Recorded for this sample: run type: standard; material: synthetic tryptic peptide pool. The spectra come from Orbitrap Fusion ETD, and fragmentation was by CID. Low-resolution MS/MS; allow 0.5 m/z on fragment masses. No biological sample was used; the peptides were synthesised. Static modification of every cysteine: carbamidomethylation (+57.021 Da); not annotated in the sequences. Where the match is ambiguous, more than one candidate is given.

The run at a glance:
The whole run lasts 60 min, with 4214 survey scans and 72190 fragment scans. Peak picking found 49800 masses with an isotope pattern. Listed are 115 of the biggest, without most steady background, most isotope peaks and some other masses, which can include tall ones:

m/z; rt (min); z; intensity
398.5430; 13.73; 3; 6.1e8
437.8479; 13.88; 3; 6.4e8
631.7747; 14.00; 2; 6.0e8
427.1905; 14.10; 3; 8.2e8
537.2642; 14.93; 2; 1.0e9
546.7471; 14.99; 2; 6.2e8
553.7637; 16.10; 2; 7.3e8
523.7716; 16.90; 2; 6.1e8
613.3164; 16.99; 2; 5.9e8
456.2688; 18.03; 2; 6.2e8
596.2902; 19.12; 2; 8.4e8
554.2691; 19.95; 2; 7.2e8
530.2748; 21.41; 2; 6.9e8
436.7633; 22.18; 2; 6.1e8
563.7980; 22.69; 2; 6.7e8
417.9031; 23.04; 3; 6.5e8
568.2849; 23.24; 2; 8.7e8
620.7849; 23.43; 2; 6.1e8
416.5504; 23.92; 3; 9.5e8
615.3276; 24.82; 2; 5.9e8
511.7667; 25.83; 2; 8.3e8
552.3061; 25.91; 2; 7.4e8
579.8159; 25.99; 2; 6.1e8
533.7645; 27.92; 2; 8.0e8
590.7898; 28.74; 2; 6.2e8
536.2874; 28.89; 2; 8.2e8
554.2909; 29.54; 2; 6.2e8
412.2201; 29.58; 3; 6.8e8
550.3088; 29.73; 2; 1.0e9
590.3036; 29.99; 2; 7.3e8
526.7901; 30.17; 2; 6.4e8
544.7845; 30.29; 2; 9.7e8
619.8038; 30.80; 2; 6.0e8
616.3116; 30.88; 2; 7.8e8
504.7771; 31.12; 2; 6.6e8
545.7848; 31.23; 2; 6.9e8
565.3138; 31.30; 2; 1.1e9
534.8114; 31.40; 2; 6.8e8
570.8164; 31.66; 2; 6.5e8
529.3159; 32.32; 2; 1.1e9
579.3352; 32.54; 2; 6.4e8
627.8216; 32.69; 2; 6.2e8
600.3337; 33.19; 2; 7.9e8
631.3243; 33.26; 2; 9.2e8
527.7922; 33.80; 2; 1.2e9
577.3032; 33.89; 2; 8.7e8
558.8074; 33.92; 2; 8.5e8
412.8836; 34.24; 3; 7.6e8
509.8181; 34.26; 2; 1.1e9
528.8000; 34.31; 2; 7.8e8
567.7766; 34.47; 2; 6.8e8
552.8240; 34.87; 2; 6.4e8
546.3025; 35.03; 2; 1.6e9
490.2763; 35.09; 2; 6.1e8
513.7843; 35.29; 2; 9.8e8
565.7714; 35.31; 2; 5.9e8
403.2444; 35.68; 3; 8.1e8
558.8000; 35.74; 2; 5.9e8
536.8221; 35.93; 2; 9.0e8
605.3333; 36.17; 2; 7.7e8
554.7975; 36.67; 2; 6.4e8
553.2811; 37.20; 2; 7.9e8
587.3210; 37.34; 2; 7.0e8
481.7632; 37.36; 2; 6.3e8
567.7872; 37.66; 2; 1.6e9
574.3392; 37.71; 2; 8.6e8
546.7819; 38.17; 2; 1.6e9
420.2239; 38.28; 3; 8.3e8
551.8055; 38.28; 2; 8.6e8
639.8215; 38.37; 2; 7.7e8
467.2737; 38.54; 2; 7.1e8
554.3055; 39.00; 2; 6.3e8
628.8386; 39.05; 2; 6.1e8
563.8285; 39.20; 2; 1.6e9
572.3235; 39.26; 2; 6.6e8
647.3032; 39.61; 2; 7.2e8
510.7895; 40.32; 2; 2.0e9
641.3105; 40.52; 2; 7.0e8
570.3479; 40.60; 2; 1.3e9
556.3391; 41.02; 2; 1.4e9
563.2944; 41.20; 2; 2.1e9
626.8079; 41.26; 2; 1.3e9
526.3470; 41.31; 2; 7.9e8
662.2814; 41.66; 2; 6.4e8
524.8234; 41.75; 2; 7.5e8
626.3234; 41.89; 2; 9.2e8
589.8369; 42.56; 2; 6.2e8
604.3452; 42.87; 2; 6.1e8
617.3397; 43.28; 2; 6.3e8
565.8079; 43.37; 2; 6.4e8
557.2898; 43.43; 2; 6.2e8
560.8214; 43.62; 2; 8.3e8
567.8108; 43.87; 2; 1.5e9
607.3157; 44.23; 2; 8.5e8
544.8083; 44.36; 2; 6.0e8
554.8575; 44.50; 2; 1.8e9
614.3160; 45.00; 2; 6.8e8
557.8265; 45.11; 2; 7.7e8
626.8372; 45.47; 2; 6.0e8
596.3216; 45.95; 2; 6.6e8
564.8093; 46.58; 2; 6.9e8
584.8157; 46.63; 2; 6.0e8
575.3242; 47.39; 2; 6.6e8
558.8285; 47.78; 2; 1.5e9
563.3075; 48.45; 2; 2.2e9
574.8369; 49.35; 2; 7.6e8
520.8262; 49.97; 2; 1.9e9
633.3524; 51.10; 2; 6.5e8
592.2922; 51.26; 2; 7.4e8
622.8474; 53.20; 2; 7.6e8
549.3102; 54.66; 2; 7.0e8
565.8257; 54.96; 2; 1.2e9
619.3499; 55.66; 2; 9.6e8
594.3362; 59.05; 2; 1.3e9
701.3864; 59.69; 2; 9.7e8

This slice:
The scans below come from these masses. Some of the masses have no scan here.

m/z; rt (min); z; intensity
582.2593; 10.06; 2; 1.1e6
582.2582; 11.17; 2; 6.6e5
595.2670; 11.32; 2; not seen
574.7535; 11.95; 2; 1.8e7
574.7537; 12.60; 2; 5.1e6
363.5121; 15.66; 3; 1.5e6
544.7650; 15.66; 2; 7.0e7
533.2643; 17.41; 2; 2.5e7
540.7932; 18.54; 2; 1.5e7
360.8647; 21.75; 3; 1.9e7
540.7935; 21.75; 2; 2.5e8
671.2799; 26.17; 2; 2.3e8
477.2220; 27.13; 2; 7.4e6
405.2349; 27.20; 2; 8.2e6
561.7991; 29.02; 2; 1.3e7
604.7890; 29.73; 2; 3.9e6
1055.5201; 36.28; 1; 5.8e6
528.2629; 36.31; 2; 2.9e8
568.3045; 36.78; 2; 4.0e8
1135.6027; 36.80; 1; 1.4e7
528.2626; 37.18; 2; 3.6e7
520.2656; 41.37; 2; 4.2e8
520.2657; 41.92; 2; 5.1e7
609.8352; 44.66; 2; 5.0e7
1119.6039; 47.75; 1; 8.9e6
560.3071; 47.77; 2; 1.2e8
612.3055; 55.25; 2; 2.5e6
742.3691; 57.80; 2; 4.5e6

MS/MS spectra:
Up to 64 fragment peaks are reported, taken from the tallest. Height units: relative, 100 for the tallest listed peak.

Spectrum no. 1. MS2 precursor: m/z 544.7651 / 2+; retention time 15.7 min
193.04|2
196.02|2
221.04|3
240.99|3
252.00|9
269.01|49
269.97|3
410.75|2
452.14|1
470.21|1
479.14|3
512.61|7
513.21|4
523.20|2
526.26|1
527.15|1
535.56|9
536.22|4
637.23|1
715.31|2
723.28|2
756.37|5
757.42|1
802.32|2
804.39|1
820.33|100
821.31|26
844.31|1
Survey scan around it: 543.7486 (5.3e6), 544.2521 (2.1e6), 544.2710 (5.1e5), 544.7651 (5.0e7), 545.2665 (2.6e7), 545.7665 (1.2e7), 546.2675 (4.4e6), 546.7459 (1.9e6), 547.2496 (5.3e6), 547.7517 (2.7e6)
Putative IDs:
1. MHPSLATM[+15.9949]GK | almost certain
What each peak is:
ion	m/z
y4+	452.14
y7+	723.28
y8+	820.33
y8++	410.75
y9++	479.14
b2+	269.01
b6+	637.23
y8-H2O+	802.32
b2-NH3+	252.00
a2+	240.99
parent-H2O++	535.56
y8+ isotope	821.31

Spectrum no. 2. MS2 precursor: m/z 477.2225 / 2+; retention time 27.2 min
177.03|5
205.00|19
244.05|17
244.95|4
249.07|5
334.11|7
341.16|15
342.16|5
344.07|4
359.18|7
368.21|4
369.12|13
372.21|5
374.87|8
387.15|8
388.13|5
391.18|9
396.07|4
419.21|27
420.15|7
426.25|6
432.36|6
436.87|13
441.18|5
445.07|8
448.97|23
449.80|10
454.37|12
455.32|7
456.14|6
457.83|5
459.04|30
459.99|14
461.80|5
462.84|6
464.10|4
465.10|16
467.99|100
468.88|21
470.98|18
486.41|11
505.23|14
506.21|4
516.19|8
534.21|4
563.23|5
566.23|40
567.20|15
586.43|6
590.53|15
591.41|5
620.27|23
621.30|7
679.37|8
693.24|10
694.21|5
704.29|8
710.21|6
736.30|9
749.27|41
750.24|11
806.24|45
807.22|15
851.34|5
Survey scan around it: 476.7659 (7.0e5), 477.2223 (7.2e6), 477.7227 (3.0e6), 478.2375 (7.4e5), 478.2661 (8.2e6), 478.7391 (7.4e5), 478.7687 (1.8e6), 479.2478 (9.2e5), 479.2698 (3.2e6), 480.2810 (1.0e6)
Putative IDs:
1. FGEDNFPK | almost certain
What each peak is:
ion	m/z
y2+	244.05
y3+	391.18
y4+	505.23
y5+	620.27
y6+	749.27
y7+	806.24
b2+	205.00
b3+	334.11
b4+	448.97
b5+	563.23
b6+	710.21
b6-NH3+	693.24
a2+	177.03
parent-H2O++	467.99
b4+ isotope	449.80
y4+ isotope	506.21
y5+ isotope	621.30
b6-NH3+ isotope	694.21
y6+ isotope	750.24

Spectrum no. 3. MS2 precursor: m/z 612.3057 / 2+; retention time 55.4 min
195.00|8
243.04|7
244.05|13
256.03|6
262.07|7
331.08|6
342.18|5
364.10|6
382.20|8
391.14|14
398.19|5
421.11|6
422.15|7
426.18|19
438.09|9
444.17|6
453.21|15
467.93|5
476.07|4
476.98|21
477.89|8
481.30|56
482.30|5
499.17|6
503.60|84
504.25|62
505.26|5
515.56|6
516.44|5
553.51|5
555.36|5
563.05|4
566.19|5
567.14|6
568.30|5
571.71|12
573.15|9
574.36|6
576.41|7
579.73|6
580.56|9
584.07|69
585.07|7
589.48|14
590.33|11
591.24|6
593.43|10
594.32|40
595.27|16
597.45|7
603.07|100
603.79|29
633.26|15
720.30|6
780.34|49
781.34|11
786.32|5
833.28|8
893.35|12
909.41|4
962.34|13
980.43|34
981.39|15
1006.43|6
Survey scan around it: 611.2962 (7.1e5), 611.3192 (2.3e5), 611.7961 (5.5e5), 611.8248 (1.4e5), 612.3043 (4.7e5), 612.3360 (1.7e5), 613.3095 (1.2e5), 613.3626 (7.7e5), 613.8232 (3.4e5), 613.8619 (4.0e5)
Putative IDs:
1. GWSIFELESR | almost certain
What each peak is:
ion	m/z
y2+	262.07
y3+	391.14
y4+	504.25
y5+	633.26
y6+	780.34
y7+	893.35
y8+	980.43
y9++	584.07
b2+	244.05
b3+	331.08
b4+	444.17
b5+	591.24
b6+	720.30
b7+	833.28
b8+	962.34
b4-H2O+	426.18
b5-H2O+	573.15
parent-H2O++	603.07
y4+ isotope	505.26
y6+ isotope	781.34
y8+ isotope	981.39

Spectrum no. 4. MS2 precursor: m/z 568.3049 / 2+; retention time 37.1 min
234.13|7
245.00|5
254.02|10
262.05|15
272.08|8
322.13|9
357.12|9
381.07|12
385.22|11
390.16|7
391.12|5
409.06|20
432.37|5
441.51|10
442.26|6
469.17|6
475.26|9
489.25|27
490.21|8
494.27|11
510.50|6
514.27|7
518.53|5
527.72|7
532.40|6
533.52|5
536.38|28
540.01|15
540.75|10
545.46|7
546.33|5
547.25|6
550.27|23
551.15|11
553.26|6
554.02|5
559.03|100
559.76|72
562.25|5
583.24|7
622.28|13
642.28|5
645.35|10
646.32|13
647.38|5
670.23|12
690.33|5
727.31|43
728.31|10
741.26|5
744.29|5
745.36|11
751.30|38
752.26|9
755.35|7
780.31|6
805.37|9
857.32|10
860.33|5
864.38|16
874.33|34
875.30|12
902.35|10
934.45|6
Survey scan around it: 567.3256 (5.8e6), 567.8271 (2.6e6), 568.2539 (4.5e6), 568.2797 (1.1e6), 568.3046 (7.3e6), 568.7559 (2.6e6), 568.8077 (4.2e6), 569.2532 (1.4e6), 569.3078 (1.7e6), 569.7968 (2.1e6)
Putative IDs:
1. ASLIEQLM[+15.9949]SK | almost certain
What each peak is:
ion	m/z
y2+	234.13
y3+	381.07
y4+	494.27
y5+	622.28
y6+	751.30
y7+	864.38
y8++	489.25
b3+	272.08
b4+	385.22
b5+	514.27
b6+	642.28
b7+	755.35
b8+	902.35
b3-H2O+	254.02
a4+	357.12
parent-H2O++	559.03
y6+ isotope	752.26

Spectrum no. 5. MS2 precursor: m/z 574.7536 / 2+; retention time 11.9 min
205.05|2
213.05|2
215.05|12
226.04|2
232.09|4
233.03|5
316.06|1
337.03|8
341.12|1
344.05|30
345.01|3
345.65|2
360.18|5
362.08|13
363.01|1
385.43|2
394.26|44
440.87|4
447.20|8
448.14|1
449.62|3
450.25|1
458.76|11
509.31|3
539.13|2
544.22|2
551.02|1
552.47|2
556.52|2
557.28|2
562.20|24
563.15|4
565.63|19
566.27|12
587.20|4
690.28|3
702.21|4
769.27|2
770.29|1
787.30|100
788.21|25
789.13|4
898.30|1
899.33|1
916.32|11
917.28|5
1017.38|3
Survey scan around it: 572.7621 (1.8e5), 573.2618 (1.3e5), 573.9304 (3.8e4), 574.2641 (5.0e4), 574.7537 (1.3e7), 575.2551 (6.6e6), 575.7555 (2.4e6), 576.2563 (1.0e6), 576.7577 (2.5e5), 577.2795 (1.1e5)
Putative IDs:
1. MTEPQN[+0.9840]SQGR | almost certain
What each peak is:
ion	m/z
y2+	232.09
y3+	360.18
y4+	447.20
y5+	562.20
y6+	690.28
y6++	345.65
y7+	787.30
y7++	394.26
y8+	916.32
y8++	458.76
y9+	1017.38
y9++	509.31
b2+	233.03
b3+	362.08
b5+	587.20
b6+	702.21
b8+	917.28
y5-H2O+	544.22
y7-H2O+	769.27
y8-H2O+	898.30
y8-H2O++	449.62
b3-H2O+	344.05
a2+	205.05
b2-H2O+ or y2-NH3+	215.05
parent-H2O++	565.63
b3+ isotope	363.01
y4+ isotope	448.14
y5+ isotope	563.15
y7+ isotope	788.21

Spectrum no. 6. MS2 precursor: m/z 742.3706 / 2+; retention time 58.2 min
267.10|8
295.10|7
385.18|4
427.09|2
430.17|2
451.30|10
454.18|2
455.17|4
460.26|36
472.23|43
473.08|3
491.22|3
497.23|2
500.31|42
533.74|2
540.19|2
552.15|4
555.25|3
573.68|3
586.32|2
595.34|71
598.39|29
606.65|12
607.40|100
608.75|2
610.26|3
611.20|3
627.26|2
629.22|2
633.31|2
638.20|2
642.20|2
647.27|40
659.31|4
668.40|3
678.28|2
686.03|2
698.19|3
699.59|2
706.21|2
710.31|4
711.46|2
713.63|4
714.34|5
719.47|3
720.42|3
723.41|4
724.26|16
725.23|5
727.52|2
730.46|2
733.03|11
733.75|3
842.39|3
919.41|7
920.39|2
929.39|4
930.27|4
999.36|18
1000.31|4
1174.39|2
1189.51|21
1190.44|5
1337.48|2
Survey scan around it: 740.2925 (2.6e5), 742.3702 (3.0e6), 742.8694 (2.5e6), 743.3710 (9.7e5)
Putative IDs: none found

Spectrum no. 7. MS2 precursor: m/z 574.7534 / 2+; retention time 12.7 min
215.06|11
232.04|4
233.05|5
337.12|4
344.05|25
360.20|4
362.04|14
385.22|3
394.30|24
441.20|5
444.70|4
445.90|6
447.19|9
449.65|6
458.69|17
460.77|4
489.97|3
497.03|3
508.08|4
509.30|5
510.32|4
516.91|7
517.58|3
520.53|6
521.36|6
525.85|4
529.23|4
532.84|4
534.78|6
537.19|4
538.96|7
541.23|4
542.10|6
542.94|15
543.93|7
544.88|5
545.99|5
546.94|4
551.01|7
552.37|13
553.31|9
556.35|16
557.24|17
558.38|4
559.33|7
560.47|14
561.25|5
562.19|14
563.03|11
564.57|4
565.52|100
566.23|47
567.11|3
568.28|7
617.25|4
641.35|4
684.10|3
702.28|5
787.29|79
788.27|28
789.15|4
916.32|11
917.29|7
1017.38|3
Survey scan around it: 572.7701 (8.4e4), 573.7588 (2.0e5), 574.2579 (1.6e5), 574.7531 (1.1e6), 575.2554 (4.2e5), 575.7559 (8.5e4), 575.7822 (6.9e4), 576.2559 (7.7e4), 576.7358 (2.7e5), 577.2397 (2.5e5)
Same precursor as scan 5. Shared peaks include scan 5's y3+, y4+, y5+, y7+, y7++, y8+, y8++ and y9+.
Putative IDs:
1. MTEPQN[+0.9840]SQGR | highly likely
2. MTEPQ[+0.9840]NSQGR | less likely
What each peak is (first sequence):
ion	m/z
y2+	232.04
y3+	360.20
y4+	447.19
y5+	562.19
y7+	787.29
y7++	394.30
y8+	916.32
y8++	458.69
y9+	1017.38
b2+	233.05
b3+	362.04
b6+	702.28
b3-H2O+	344.05
b4-H2O+	441.20
b6-H2O+	684.10
b2-H2O+ or y2-NH3+	215.06
parent-H2O++	565.52
y7+ isotope	788.27

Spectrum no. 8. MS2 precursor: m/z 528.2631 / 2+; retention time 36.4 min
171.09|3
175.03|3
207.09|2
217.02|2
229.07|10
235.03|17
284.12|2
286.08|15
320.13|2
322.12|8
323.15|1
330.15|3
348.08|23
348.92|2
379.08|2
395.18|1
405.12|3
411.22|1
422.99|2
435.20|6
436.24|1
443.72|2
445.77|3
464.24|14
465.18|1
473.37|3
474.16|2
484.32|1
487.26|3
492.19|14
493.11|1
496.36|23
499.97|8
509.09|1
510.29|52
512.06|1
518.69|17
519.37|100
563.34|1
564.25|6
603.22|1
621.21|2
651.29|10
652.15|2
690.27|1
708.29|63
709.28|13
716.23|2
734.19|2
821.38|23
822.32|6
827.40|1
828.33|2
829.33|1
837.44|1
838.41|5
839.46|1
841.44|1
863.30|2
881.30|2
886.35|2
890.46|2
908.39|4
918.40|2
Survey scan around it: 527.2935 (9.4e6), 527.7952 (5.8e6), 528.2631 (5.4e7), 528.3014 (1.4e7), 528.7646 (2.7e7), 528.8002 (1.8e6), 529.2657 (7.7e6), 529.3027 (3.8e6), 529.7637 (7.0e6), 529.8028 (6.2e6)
Putative IDs:
1. M[+15.9949]SLGSELFR | almost certain
What each peak is:
ion	m/z
y1+	175.03
y2+	322.12
y3+	435.20
y4+	564.25
y5+	651.29
y6+	708.29
y7+	821.38
y8+	908.39
b2+	235.03
b3+	348.08
b4+	405.12
b5+	492.19
b6+	621.21
b7+	734.19
b3-H2O+	330.15
b7-H2O+	716.23
a2+	207.09
a3+	320.13
a5+	464.24
parent-H2O++	519.37
y3+ isotope	436.24
b5+ isotope	493.11
y5+ isotope	652.15
y6+ isotope	709.28
y7+ isotope	822.32

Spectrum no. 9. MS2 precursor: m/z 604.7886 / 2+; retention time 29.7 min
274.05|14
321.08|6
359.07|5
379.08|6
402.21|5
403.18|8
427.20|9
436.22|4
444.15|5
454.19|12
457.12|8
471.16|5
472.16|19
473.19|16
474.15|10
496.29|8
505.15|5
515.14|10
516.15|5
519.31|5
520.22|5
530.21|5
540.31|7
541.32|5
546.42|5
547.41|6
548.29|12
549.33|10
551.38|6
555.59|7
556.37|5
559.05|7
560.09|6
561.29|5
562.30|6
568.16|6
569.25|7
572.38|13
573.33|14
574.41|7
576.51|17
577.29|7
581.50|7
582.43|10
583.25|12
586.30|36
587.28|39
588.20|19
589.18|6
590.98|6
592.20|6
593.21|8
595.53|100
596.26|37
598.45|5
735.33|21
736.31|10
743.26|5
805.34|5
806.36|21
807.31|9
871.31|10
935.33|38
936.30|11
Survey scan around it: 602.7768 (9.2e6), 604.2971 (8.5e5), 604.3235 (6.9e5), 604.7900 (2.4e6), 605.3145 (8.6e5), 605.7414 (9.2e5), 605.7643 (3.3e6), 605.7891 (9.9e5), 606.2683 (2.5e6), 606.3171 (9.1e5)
Putative IDs:
1. LCEAFDAQVR | almost certain
What each peak is:
ion	m/z
y3+	402.21
y4+	473.19
y5+	588.20
y6+	735.33
y7+	806.36
y9++	548.29
b3+	403.18
b4+	474.15
b7+	807.31
a5+	593.21
b2+ or y2+	274.05
y8+ or b8+	935.33
parent-H2O++	595.53
y5+ isotope	589.18

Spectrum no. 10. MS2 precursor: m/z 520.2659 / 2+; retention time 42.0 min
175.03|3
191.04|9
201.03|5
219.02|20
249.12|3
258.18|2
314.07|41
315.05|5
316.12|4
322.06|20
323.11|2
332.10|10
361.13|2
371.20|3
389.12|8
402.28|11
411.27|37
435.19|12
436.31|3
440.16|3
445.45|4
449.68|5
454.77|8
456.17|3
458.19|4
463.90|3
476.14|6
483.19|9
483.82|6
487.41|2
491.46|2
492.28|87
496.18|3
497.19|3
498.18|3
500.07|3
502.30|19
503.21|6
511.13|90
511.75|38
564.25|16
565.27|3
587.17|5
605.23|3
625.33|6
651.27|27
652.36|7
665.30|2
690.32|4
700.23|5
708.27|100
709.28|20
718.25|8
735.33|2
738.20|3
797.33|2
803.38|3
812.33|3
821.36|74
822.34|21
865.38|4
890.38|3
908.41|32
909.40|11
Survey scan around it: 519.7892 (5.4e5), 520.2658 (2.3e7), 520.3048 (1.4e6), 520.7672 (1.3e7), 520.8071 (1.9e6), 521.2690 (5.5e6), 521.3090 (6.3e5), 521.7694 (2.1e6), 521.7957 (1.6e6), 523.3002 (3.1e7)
Against scan 8, this peptide measures about 15.99 Da lighter. Recurring here: scan 8's y1+, y2+, y3+, y4+, y5+, y6+, y7+ and y8+. Moved by the same mass: that scan's b2+ to 219.02, b3+ to 332.10, b4+ to 389.12, b5+ to 476.14, b6+ to 605.23.
Putative IDs:
1. MSLGSELFR | almost certain
What each peak is:
ion	m/z
y1+	175.03
y2+	322.06
y3+	435.19
y4+	564.25
y5+	651.27
y6+	708.27
y7+	821.36
y7++	411.27
y8+	908.41
y8++	454.77
b2+	219.02
b3+	332.10
b4+	389.12
b5+	476.14
b6+	605.23
b7+	718.25
b8+	865.38
y7-H2O+	803.38
y7-H2O++	402.28
y8-H2O+	890.38
b2-H2O+	201.03
b3-H2O+	314.07
b4-H2O+	371.20
b5-H2O+	458.19
b6-H2O+	587.17
b7-H2O+	700.23
a2+	191.04
a4+	361.13
parent-H2O++	511.13
y3+ isotope	436.31
y4+ isotope	565.27
y5+ isotope	652.36
y6+ isotope	709.28
y7+ isotope	822.34
y8+ isotope	909.40

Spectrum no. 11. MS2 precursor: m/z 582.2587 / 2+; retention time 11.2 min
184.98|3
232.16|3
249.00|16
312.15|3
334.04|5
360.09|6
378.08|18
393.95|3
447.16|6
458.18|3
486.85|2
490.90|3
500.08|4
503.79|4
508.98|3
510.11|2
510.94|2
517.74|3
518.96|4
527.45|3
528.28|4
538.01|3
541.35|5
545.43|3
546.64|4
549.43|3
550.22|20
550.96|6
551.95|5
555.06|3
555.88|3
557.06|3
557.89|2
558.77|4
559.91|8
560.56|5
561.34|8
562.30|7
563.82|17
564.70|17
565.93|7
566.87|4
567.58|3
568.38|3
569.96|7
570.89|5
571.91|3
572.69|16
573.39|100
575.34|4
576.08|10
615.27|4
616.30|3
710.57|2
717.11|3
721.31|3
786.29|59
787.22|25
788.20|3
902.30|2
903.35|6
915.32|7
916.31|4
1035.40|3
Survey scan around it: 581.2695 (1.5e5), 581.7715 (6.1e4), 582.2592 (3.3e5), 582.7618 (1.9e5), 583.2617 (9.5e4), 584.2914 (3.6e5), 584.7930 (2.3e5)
Putative IDs:
1. M[+15.9949]TEPQNSQGR | almost certain
What each peak is:
ion	m/z
y2+	232.16
y5+	561.34
y7+	786.29
b2+	249.00
b3+	378.08
parent-H2O++	573.39

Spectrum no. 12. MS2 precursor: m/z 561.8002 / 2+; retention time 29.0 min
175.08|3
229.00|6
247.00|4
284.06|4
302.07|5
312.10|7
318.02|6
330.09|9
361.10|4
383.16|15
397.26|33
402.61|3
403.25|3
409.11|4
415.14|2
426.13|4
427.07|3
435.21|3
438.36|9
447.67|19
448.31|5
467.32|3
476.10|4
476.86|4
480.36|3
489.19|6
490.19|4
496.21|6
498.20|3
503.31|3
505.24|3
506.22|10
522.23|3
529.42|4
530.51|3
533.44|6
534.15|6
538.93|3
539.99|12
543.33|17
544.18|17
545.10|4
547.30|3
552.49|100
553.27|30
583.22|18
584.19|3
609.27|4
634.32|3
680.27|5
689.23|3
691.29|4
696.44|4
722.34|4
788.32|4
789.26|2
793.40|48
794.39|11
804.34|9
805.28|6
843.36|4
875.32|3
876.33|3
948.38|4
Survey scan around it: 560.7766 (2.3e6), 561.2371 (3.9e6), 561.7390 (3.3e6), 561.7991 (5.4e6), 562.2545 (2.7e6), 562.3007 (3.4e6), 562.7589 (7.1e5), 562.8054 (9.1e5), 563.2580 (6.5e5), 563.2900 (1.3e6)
Putative IDs:
1. [+42.0106]-GETPISIAHR | more likely than not
What each peak is:
ion	m/z
y1+	175.08
y3+	383.16
y4+	496.21
y5+	583.22
y6+	696.44
y7+	793.40
y7++	397.26
y8++	447.67
b2+	229.00
b3+	330.09
b9+	948.38
b4-H2O+	409.11
b5-H2O+	522.23
b6-H2O+	609.27
b7-H2O+	722.34
a3+	302.07
parent-H2O++	552.49
y5+ isotope	584.19
y7+ isotope	794.39

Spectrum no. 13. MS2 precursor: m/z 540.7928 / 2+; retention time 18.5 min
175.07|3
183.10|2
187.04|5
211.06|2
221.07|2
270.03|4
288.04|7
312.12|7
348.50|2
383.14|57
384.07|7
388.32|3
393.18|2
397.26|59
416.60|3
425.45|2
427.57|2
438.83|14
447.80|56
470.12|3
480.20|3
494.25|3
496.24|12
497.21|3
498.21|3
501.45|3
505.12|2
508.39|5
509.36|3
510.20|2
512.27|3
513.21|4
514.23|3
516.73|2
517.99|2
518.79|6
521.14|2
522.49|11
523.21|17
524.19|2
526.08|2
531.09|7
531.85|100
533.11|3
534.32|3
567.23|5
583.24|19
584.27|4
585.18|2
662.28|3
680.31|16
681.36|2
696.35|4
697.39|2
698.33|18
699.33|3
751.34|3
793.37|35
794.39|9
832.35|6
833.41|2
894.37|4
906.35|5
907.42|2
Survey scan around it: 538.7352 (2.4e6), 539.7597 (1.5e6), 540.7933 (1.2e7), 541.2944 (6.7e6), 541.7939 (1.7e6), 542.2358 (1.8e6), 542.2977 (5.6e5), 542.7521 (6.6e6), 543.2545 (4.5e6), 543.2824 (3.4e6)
Putative IDs:
1. GETPISIAHR | almost certain
What each peak is:
ion	m/z
y1+	175.07
y2+	312.12
y3+	383.14
y4+	496.24
y5+	583.24
y6+	696.35
y7+	793.37
y7++	397.26
y8+	894.37
y8++	447.80
y9++	512.27
b2+	187.04
b3+	288.04
b5+	498.21
b6+	585.18
b7+	698.33
b9+	906.35
y8-H2O++	438.83
b3-H2O+	270.03
b5-H2O+	480.20
b6-H2O+	567.23
b7-H2O+	680.31
b8-H2O+	751.34
parent-H2O++	531.85
y3+ isotope	384.07
y4+ isotope	497.21
y5+ isotope	584.27
b7-H2O+ isotope	681.36
y6+ isotope	697.39
b7+ isotope	699.33
y7+ isotope	794.39
b9+ isotope	907.42

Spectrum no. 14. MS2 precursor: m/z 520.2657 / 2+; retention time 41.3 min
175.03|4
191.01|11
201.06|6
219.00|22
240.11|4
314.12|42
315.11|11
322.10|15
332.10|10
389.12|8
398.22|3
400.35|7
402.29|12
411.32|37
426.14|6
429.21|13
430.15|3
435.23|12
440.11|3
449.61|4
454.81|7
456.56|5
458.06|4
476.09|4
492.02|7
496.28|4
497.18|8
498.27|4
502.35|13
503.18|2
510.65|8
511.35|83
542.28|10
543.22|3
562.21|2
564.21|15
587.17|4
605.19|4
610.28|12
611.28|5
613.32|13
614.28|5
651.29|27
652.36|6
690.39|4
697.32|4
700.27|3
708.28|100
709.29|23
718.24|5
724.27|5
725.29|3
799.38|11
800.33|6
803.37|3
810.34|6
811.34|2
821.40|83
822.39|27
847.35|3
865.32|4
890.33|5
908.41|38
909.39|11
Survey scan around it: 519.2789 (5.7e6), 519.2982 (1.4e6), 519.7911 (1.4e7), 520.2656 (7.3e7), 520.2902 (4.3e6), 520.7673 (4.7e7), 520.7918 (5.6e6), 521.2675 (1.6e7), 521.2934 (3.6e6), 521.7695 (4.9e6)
The same precursor as scan 10. The peaks in common include scan 10's y2+, y3+, y4+, y5+, y6+, y7+, y7++ and y8+.
Putative IDs:
1. MSLGSELFR | almost certain
What each peak is:
ion	m/z
y1+	175.03
y2+	322.10
y3+	435.23
y4+	564.21
y5+	651.29
y6+	708.28
y7+	821.40
y7++	411.32
y8+	908.41
b2+	219.00
b3+	332.10
b4+	389.12
b5+	476.09
b6+	605.19
b7+	718.24
b8+	865.32
y7-H2O+	803.37
y7-H2O++	402.29
y8-H2O+	890.33
b2-H2O+	201.06
b3-H2O+	314.12
b5-H2O+	458.06
b6-H2O+	587.17
b7-H2O+	700.27
b8-H2O+	847.35
a2+	191.01
parent-H2O++	511.35
y5+ isotope	652.36
y6+ isotope	709.29
y7+ isotope	822.39
y8+ isotope	909.39

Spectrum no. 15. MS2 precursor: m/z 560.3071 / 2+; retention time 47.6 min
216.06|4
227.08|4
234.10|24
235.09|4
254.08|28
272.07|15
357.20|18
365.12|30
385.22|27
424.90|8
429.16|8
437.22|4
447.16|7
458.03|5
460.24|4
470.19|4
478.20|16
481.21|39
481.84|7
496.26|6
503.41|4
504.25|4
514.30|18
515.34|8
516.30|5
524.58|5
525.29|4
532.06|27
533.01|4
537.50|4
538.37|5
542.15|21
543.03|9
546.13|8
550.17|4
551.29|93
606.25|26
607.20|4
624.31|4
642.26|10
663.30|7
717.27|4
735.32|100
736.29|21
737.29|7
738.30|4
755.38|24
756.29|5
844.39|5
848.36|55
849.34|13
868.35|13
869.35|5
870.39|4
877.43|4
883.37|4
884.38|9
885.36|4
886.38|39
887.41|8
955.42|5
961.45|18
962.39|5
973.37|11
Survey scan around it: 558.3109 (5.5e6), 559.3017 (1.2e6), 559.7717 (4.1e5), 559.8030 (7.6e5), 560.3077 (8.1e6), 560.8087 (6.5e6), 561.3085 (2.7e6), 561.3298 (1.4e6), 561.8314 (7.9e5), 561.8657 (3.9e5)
Relative to scan 4, the neutral mass is about 16.00 Da lighter. The peaks in common include scan 4's b3+, b4+, b5+, b6+, b7+ and y2+. Shifted by that mass: that scan's b8+ to 886.38, y3+ to 365.12, y4+ to 478.20, y5+ to 606.25, y6+ to 735.32.
Putative IDs:
1. ASLIEQLMSK | almost certain
What each peak is:
ion	m/z
y2+	234.10
y3+	365.12
y4+	478.20
y5+	606.25
y6+	735.32
y7+	848.36
y8+	961.45
y8++	481.21
b3+	272.07
b4+	385.22
b5+	514.30
b6+	642.26
b7+	755.38
b8+	886.38
b9+	973.37
y2-H2O+	216.06
y4-H2O+	460.24
y6-H2O+	717.27
b3-H2O+	254.08
b5-H2O+	496.26
b6-H2O+	624.31
b8-H2O+	868.35
b9-H2O+	955.42
a4+	357.20
parent-H2O++	551.29
b5+ isotope	515.34
y5+ isotope	607.20
y6+ isotope	736.29
b7+ isotope	756.29
y7+ isotope	849.34
b8+ isotope	887.41
y8+ isotope	962.39

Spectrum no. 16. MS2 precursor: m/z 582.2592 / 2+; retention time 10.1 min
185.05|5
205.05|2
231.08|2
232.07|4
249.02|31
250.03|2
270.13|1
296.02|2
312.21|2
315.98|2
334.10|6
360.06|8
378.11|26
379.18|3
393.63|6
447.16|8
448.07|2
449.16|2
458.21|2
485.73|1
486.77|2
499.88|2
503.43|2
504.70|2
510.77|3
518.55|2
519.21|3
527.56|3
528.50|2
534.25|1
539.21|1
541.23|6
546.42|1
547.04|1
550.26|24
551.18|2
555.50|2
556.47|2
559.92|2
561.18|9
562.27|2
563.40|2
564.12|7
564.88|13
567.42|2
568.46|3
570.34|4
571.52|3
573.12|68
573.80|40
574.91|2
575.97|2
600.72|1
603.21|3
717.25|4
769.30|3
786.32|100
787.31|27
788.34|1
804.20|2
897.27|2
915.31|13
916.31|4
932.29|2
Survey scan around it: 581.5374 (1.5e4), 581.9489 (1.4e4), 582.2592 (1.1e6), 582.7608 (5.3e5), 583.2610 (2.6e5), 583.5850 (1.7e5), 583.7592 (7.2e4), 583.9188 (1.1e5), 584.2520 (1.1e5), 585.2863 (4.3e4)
The same precursor as scan 11. Shared peaks include scan 11's b2+, b3+, y2+, y5+ and y7+.
Putative IDs:
1. M[+15.9949]TEPQNSQGR | almost certain
What each peak is:
ion	m/z
y2+	232.07
y5+	561.18
y7+	786.32
y7++	393.63
b2+	249.02
b3+	378.11
b5+	603.21
b6+	717.25
b7+	804.20
b8+	932.29
y7-NH3+	769.30
b2-H2O+	231.08
y8+ or b8-NH3+	915.31
parent-H2O++	573.12
b3+ isotope	379.18
y5+ isotope	562.27
y7+ isotope	787.31

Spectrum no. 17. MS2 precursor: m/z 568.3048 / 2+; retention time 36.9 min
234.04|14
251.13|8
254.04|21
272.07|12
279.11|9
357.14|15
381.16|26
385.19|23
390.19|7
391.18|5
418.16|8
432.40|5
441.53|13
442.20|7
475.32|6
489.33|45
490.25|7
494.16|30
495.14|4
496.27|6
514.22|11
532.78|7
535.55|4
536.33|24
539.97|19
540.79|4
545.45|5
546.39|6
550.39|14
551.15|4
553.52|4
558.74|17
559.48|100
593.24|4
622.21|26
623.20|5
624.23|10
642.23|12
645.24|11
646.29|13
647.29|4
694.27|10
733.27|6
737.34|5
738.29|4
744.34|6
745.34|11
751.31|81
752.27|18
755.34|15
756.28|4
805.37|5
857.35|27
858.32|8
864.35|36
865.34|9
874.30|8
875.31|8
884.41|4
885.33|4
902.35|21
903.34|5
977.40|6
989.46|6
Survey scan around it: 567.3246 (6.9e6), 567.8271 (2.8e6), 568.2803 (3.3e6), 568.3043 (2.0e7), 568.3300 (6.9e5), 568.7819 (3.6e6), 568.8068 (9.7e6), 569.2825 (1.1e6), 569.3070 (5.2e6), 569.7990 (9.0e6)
Same precursor as scan 4 and at about the same time. Recurring here: scan 4's b8+, y2+, y3+, y4+, y5+, y6+, y7+ and y8++.
Putative IDs:
1. ASLIEQLM[+15.9949]SK | almost certain
What each peak is:
ion	m/z
y2+	234.04
y3+	381.16
y4+	494.16
y5+	622.21
y6+	751.31
y7+	864.35
y8+	977.40
y8++	489.33
y9++	532.78
b3+	272.07
b4+	385.19
b5+	514.22
b6+	642.23
b7+	755.34
b8+	902.35
b9+	989.46
y6-H2O+	733.27
b3-H2O+	254.04
b5-H2O+	496.27
b6-H2O+	624.23
b7-H2O+	737.34
b8-H2O+	884.41
a4+	357.14
parent-H2O++	559.48
y4+ isotope	495.14
y5+ isotope	623.20
y6+ isotope	752.27
b7+ isotope	756.28
y7+ isotope	865.34
b8+ isotope	903.34

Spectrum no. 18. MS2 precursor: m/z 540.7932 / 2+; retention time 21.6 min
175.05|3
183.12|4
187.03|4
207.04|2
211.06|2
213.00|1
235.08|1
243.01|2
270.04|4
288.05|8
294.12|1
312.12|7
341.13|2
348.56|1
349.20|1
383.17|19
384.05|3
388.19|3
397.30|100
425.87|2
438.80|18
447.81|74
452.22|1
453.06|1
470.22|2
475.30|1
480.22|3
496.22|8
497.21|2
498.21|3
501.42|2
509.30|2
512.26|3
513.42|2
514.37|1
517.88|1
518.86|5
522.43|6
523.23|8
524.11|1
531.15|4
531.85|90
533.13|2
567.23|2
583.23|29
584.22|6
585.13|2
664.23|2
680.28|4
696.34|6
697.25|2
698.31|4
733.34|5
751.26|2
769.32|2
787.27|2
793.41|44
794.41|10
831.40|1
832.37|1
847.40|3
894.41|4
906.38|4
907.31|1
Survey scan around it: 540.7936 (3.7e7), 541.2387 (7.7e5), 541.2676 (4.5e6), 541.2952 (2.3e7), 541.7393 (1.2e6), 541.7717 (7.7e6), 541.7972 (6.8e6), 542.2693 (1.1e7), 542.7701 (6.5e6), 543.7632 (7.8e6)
Same precursor as scan 13, but 3 min later. Shared peaks include that scan's y4+, y5+, y6+, y7+, y7++, y8+, y8++ and y9++.
Putative IDs:
1. GETPISIAHR | almost certain
What each peak is:
ion	m/z
y1+	175.05
y2+	312.12
y3+	383.17
y4+	496.22
y5+	583.23
y6+	696.34
y7+	793.41
y7++	397.30
y8+	894.41
y8++	447.81
y9++	512.26
b2+	187.03
b3+	288.05
b5+	498.21
b7+	698.31
b9+	906.38
y8-H2O++	438.80
b3-H2O+	270.04
b5-H2O+	480.22
b6-H2O+	567.23
b7-H2O+	680.28
b8-H2O+	751.26
a5+	470.22
parent-H2O++	531.85
y3+ isotope	384.05
y4+ isotope	497.21
y5+ isotope	584.22
y6+ isotope	697.25
y7+ isotope	794.41
b9+ isotope	907.31

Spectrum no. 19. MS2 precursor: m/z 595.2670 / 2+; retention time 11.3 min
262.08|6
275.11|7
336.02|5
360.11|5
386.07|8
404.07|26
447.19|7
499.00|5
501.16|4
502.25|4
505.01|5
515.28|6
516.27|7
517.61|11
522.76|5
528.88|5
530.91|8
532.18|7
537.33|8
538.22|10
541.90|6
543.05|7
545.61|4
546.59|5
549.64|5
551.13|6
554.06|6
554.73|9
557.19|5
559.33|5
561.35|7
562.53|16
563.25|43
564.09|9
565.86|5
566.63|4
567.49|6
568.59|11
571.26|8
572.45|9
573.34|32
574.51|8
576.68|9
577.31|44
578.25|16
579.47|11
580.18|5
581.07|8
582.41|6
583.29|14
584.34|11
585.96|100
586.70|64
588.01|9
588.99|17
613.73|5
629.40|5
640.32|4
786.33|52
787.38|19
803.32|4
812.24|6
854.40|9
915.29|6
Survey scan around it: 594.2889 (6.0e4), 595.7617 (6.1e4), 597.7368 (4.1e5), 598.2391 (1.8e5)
Against scan 16, the neutral mass is about 26.02 Da heavier. Recurring here: that scan's y5+ and y7+. Shifted by that mass: that scan's b2+ to 275.11, b3+ to 404.07, b5+ to 629.40.
Putative IDs:
1. [+42.0106]-MTEPQNSQGR | almost certain
What each peak is:
ion	m/z
y3+	360.11
y4+	447.19
y5+	561.35
y7+	786.33
y8+	915.29
b2+	275.11
b3+	404.07
b4+	501.16
b5+	629.40
b3-H2O+	386.07
b7-H2O+	812.24
parent-H2O++	585.96
y7+ isotope	787.38

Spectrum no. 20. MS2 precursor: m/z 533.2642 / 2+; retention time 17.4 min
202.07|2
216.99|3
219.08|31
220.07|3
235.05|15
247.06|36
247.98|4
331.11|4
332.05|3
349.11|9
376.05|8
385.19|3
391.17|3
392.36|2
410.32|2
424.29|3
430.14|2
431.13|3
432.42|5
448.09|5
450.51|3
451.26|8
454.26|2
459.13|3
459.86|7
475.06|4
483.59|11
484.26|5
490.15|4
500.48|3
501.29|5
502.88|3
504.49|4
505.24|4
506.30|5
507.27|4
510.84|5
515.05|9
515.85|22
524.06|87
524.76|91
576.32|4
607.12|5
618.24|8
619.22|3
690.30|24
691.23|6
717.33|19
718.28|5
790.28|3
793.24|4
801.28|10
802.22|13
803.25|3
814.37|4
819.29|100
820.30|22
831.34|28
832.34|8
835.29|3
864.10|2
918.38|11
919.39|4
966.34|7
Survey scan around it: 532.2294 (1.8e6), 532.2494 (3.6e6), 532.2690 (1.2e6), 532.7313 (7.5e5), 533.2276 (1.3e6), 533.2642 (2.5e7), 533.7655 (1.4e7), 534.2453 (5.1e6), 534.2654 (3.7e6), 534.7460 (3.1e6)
Putative IDs:
1. VFENKVNSE | almost certain
What each peak is:
ion	m/z
y2+	235.05
y3+	349.11
y4+	448.09
y6+	690.30
y7+	819.29
y8+	966.34
y8++	483.59
b2+	247.06
b3+	376.05
b4+	490.15
b5+	618.24
b6+	717.33
b7+	831.34
b8+	918.38
y2-H2O+	216.99
y3-H2O+	331.11
y4-H2O+	430.14
y4-NH3+	431.13
y7-H2O+	801.28
y7-NH3+	802.22
b7-NH3+	814.37
a2+	219.08
parent-H2O++	524.06
b5+ isotope	619.22
y6+ isotope	691.23
b6+ isotope	718.28
y7-NH3+ isotope	803.25
y7+ isotope	820.30
b7+ isotope	832.34
b8+ isotope	919.39

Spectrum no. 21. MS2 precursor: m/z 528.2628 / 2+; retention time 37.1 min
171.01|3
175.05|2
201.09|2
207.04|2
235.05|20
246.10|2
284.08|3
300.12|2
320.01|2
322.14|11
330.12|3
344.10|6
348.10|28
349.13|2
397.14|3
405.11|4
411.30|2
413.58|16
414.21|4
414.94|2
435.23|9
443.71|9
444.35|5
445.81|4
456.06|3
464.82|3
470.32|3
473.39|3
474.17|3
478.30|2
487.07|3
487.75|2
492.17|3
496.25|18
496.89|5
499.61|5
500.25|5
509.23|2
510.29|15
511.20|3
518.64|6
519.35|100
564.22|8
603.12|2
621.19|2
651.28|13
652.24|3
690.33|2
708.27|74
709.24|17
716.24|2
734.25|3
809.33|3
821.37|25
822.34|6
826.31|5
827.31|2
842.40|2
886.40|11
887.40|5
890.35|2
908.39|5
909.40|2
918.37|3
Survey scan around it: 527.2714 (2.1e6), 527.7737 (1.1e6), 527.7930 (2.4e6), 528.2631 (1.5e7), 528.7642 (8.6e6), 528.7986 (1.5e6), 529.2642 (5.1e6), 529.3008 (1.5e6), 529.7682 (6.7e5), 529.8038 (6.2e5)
The same precursor as scan 8. The peaks in common include that scan's y1+, y2+, y3+, y4+, y5+, y6+, y7+ and y8+.
Putative IDs:
1. M[+15.9949]SLGSELFR | almost certain
What each peak is:
ion	m/z
y1+	175.05
y2+	322.14
y3+	435.23
y4+	564.22
y5+	651.28
y6+	708.27
y7+	821.37
y8+	908.39
b2+	235.05
b3+	348.10
b4+	405.11
b5+	492.17
b6+	621.19
b7+	734.25
y6-H2O+	690.33
y8-H2O+	890.35
b3-H2O+	330.12
b5-H2O+	474.17
b6-H2O+	603.12
b7-H2O+	716.24
a2+	207.04
a3+	320.01
parent-H2O++	519.35
y5+ isotope	652.24
y6+ isotope	709.24
y7+ isotope	822.34
y8+ isotope	909.40

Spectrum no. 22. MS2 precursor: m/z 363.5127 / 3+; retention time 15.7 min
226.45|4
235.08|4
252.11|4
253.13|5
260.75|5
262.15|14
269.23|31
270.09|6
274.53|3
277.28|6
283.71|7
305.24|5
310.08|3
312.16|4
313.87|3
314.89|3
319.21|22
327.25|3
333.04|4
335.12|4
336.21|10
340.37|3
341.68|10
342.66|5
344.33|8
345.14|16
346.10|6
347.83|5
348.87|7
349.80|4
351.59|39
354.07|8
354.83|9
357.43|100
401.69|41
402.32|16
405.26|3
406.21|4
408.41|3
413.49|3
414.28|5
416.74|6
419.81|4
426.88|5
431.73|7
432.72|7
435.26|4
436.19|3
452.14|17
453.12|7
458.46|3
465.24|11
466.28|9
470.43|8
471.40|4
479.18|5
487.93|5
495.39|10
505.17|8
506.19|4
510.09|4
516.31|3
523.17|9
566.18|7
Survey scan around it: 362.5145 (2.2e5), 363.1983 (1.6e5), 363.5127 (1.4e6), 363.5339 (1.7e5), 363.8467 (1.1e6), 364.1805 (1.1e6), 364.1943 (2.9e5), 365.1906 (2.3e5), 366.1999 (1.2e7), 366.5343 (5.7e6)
Putative IDs:
1. MHPSLATM[+15.9949]GK | highly likely
What each peak is:
ion	m/z
y4+	452.14
y5+	523.17
y5++	262.15
b2+	269.23
b5+	566.18
b6++	319.21
y8-H2O++	401.69
parent-H2O+++	357.43

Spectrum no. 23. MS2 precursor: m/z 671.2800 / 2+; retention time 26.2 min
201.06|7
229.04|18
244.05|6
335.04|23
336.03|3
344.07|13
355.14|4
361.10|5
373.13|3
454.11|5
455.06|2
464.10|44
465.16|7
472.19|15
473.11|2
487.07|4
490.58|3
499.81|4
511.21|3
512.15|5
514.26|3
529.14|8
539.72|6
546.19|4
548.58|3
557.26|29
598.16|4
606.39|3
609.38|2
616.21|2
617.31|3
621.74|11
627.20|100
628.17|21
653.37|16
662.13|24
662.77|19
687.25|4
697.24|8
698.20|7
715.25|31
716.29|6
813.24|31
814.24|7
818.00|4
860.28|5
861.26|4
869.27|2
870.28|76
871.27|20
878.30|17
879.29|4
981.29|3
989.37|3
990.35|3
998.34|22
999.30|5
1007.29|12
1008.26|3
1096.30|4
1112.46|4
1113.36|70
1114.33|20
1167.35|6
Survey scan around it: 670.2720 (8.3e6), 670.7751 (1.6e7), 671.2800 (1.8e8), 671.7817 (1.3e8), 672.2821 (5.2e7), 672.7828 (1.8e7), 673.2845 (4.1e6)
Putative IDs:
1. VEDQGWYECR | almost certain
What each peak is:
ion	m/z
y2+	335.04
y3+	464.10
y4+	627.20
y5+	813.24
y6+	870.28
y7+	998.34
y7++	499.81
y8+	1113.36
y8++	557.26
y9++	621.74
b2+	229.04
b3+	344.07
b4+	472.19
b5+	529.14
b6+	715.25
b7+	878.30
b8+	1007.29
b9+	1167.35
y7-NH3+	981.29
y8-NH3+	1096.30
b4-H2O+	454.11
b5-H2O+	511.21
b5-NH3+	512.15
b6-H2O+	697.24
b7-H2O+	860.28
b8-H2O+	989.37
a2+	201.06
a6+	687.25
parent-H2O++	662.13
y3+ isotope	465.16
b4+ isotope	473.11
y4+ isotope	628.17
b6+ isotope	716.29
y5+ isotope	814.24
y6+ isotope	871.27
b7+ isotope	879.29
y7+ isotope	999.30
b8+ isotope	1008.26
y8+ isotope	1114.33

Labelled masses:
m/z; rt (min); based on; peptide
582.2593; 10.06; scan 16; M[+15.9949]TEPQNSQGR
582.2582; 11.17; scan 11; M[+15.9949]TEPQNSQGR
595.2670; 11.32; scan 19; [+42.0106]-MTEPQNSQGR
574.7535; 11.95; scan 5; MTEPQN[+0.9840]SQGR
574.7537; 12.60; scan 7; MTEPQN[+0.9840]SQGR (site uncertain)
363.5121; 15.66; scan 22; MHPSLATM[+15.9949]GK
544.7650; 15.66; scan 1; MHPSLATM[+15.9949]GK
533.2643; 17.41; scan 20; VFENKVNSE
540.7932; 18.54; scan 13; GETPISIAHR
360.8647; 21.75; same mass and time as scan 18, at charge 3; GETPISIAHR
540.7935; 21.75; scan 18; GETPISIAHR
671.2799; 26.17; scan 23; VEDQGWYECR
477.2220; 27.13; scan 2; FGEDNFPK
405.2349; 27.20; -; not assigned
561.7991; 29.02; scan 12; [+42.0106]-GETPISIAHR (uncertain)
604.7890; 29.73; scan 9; LCEAFDAQVR
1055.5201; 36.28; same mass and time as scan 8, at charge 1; M[+15.9949]SLGSELFR
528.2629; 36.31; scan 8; M[+15.9949]SLGSELFR
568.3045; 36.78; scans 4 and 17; ASLIEQLM[+15.9949]SK
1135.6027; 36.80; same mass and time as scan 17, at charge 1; ASLIEQLM[+15.9949]SK
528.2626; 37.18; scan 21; M[+15.9949]SLGSELFR
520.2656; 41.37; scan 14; MSLGSELFR
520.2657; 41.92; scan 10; MSLGSELFR
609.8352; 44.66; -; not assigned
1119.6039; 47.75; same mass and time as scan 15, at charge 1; ASLIEQLMSK
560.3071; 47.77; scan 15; ASLIEQLMSK
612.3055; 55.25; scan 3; GWSIFELESR
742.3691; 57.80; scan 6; not assigned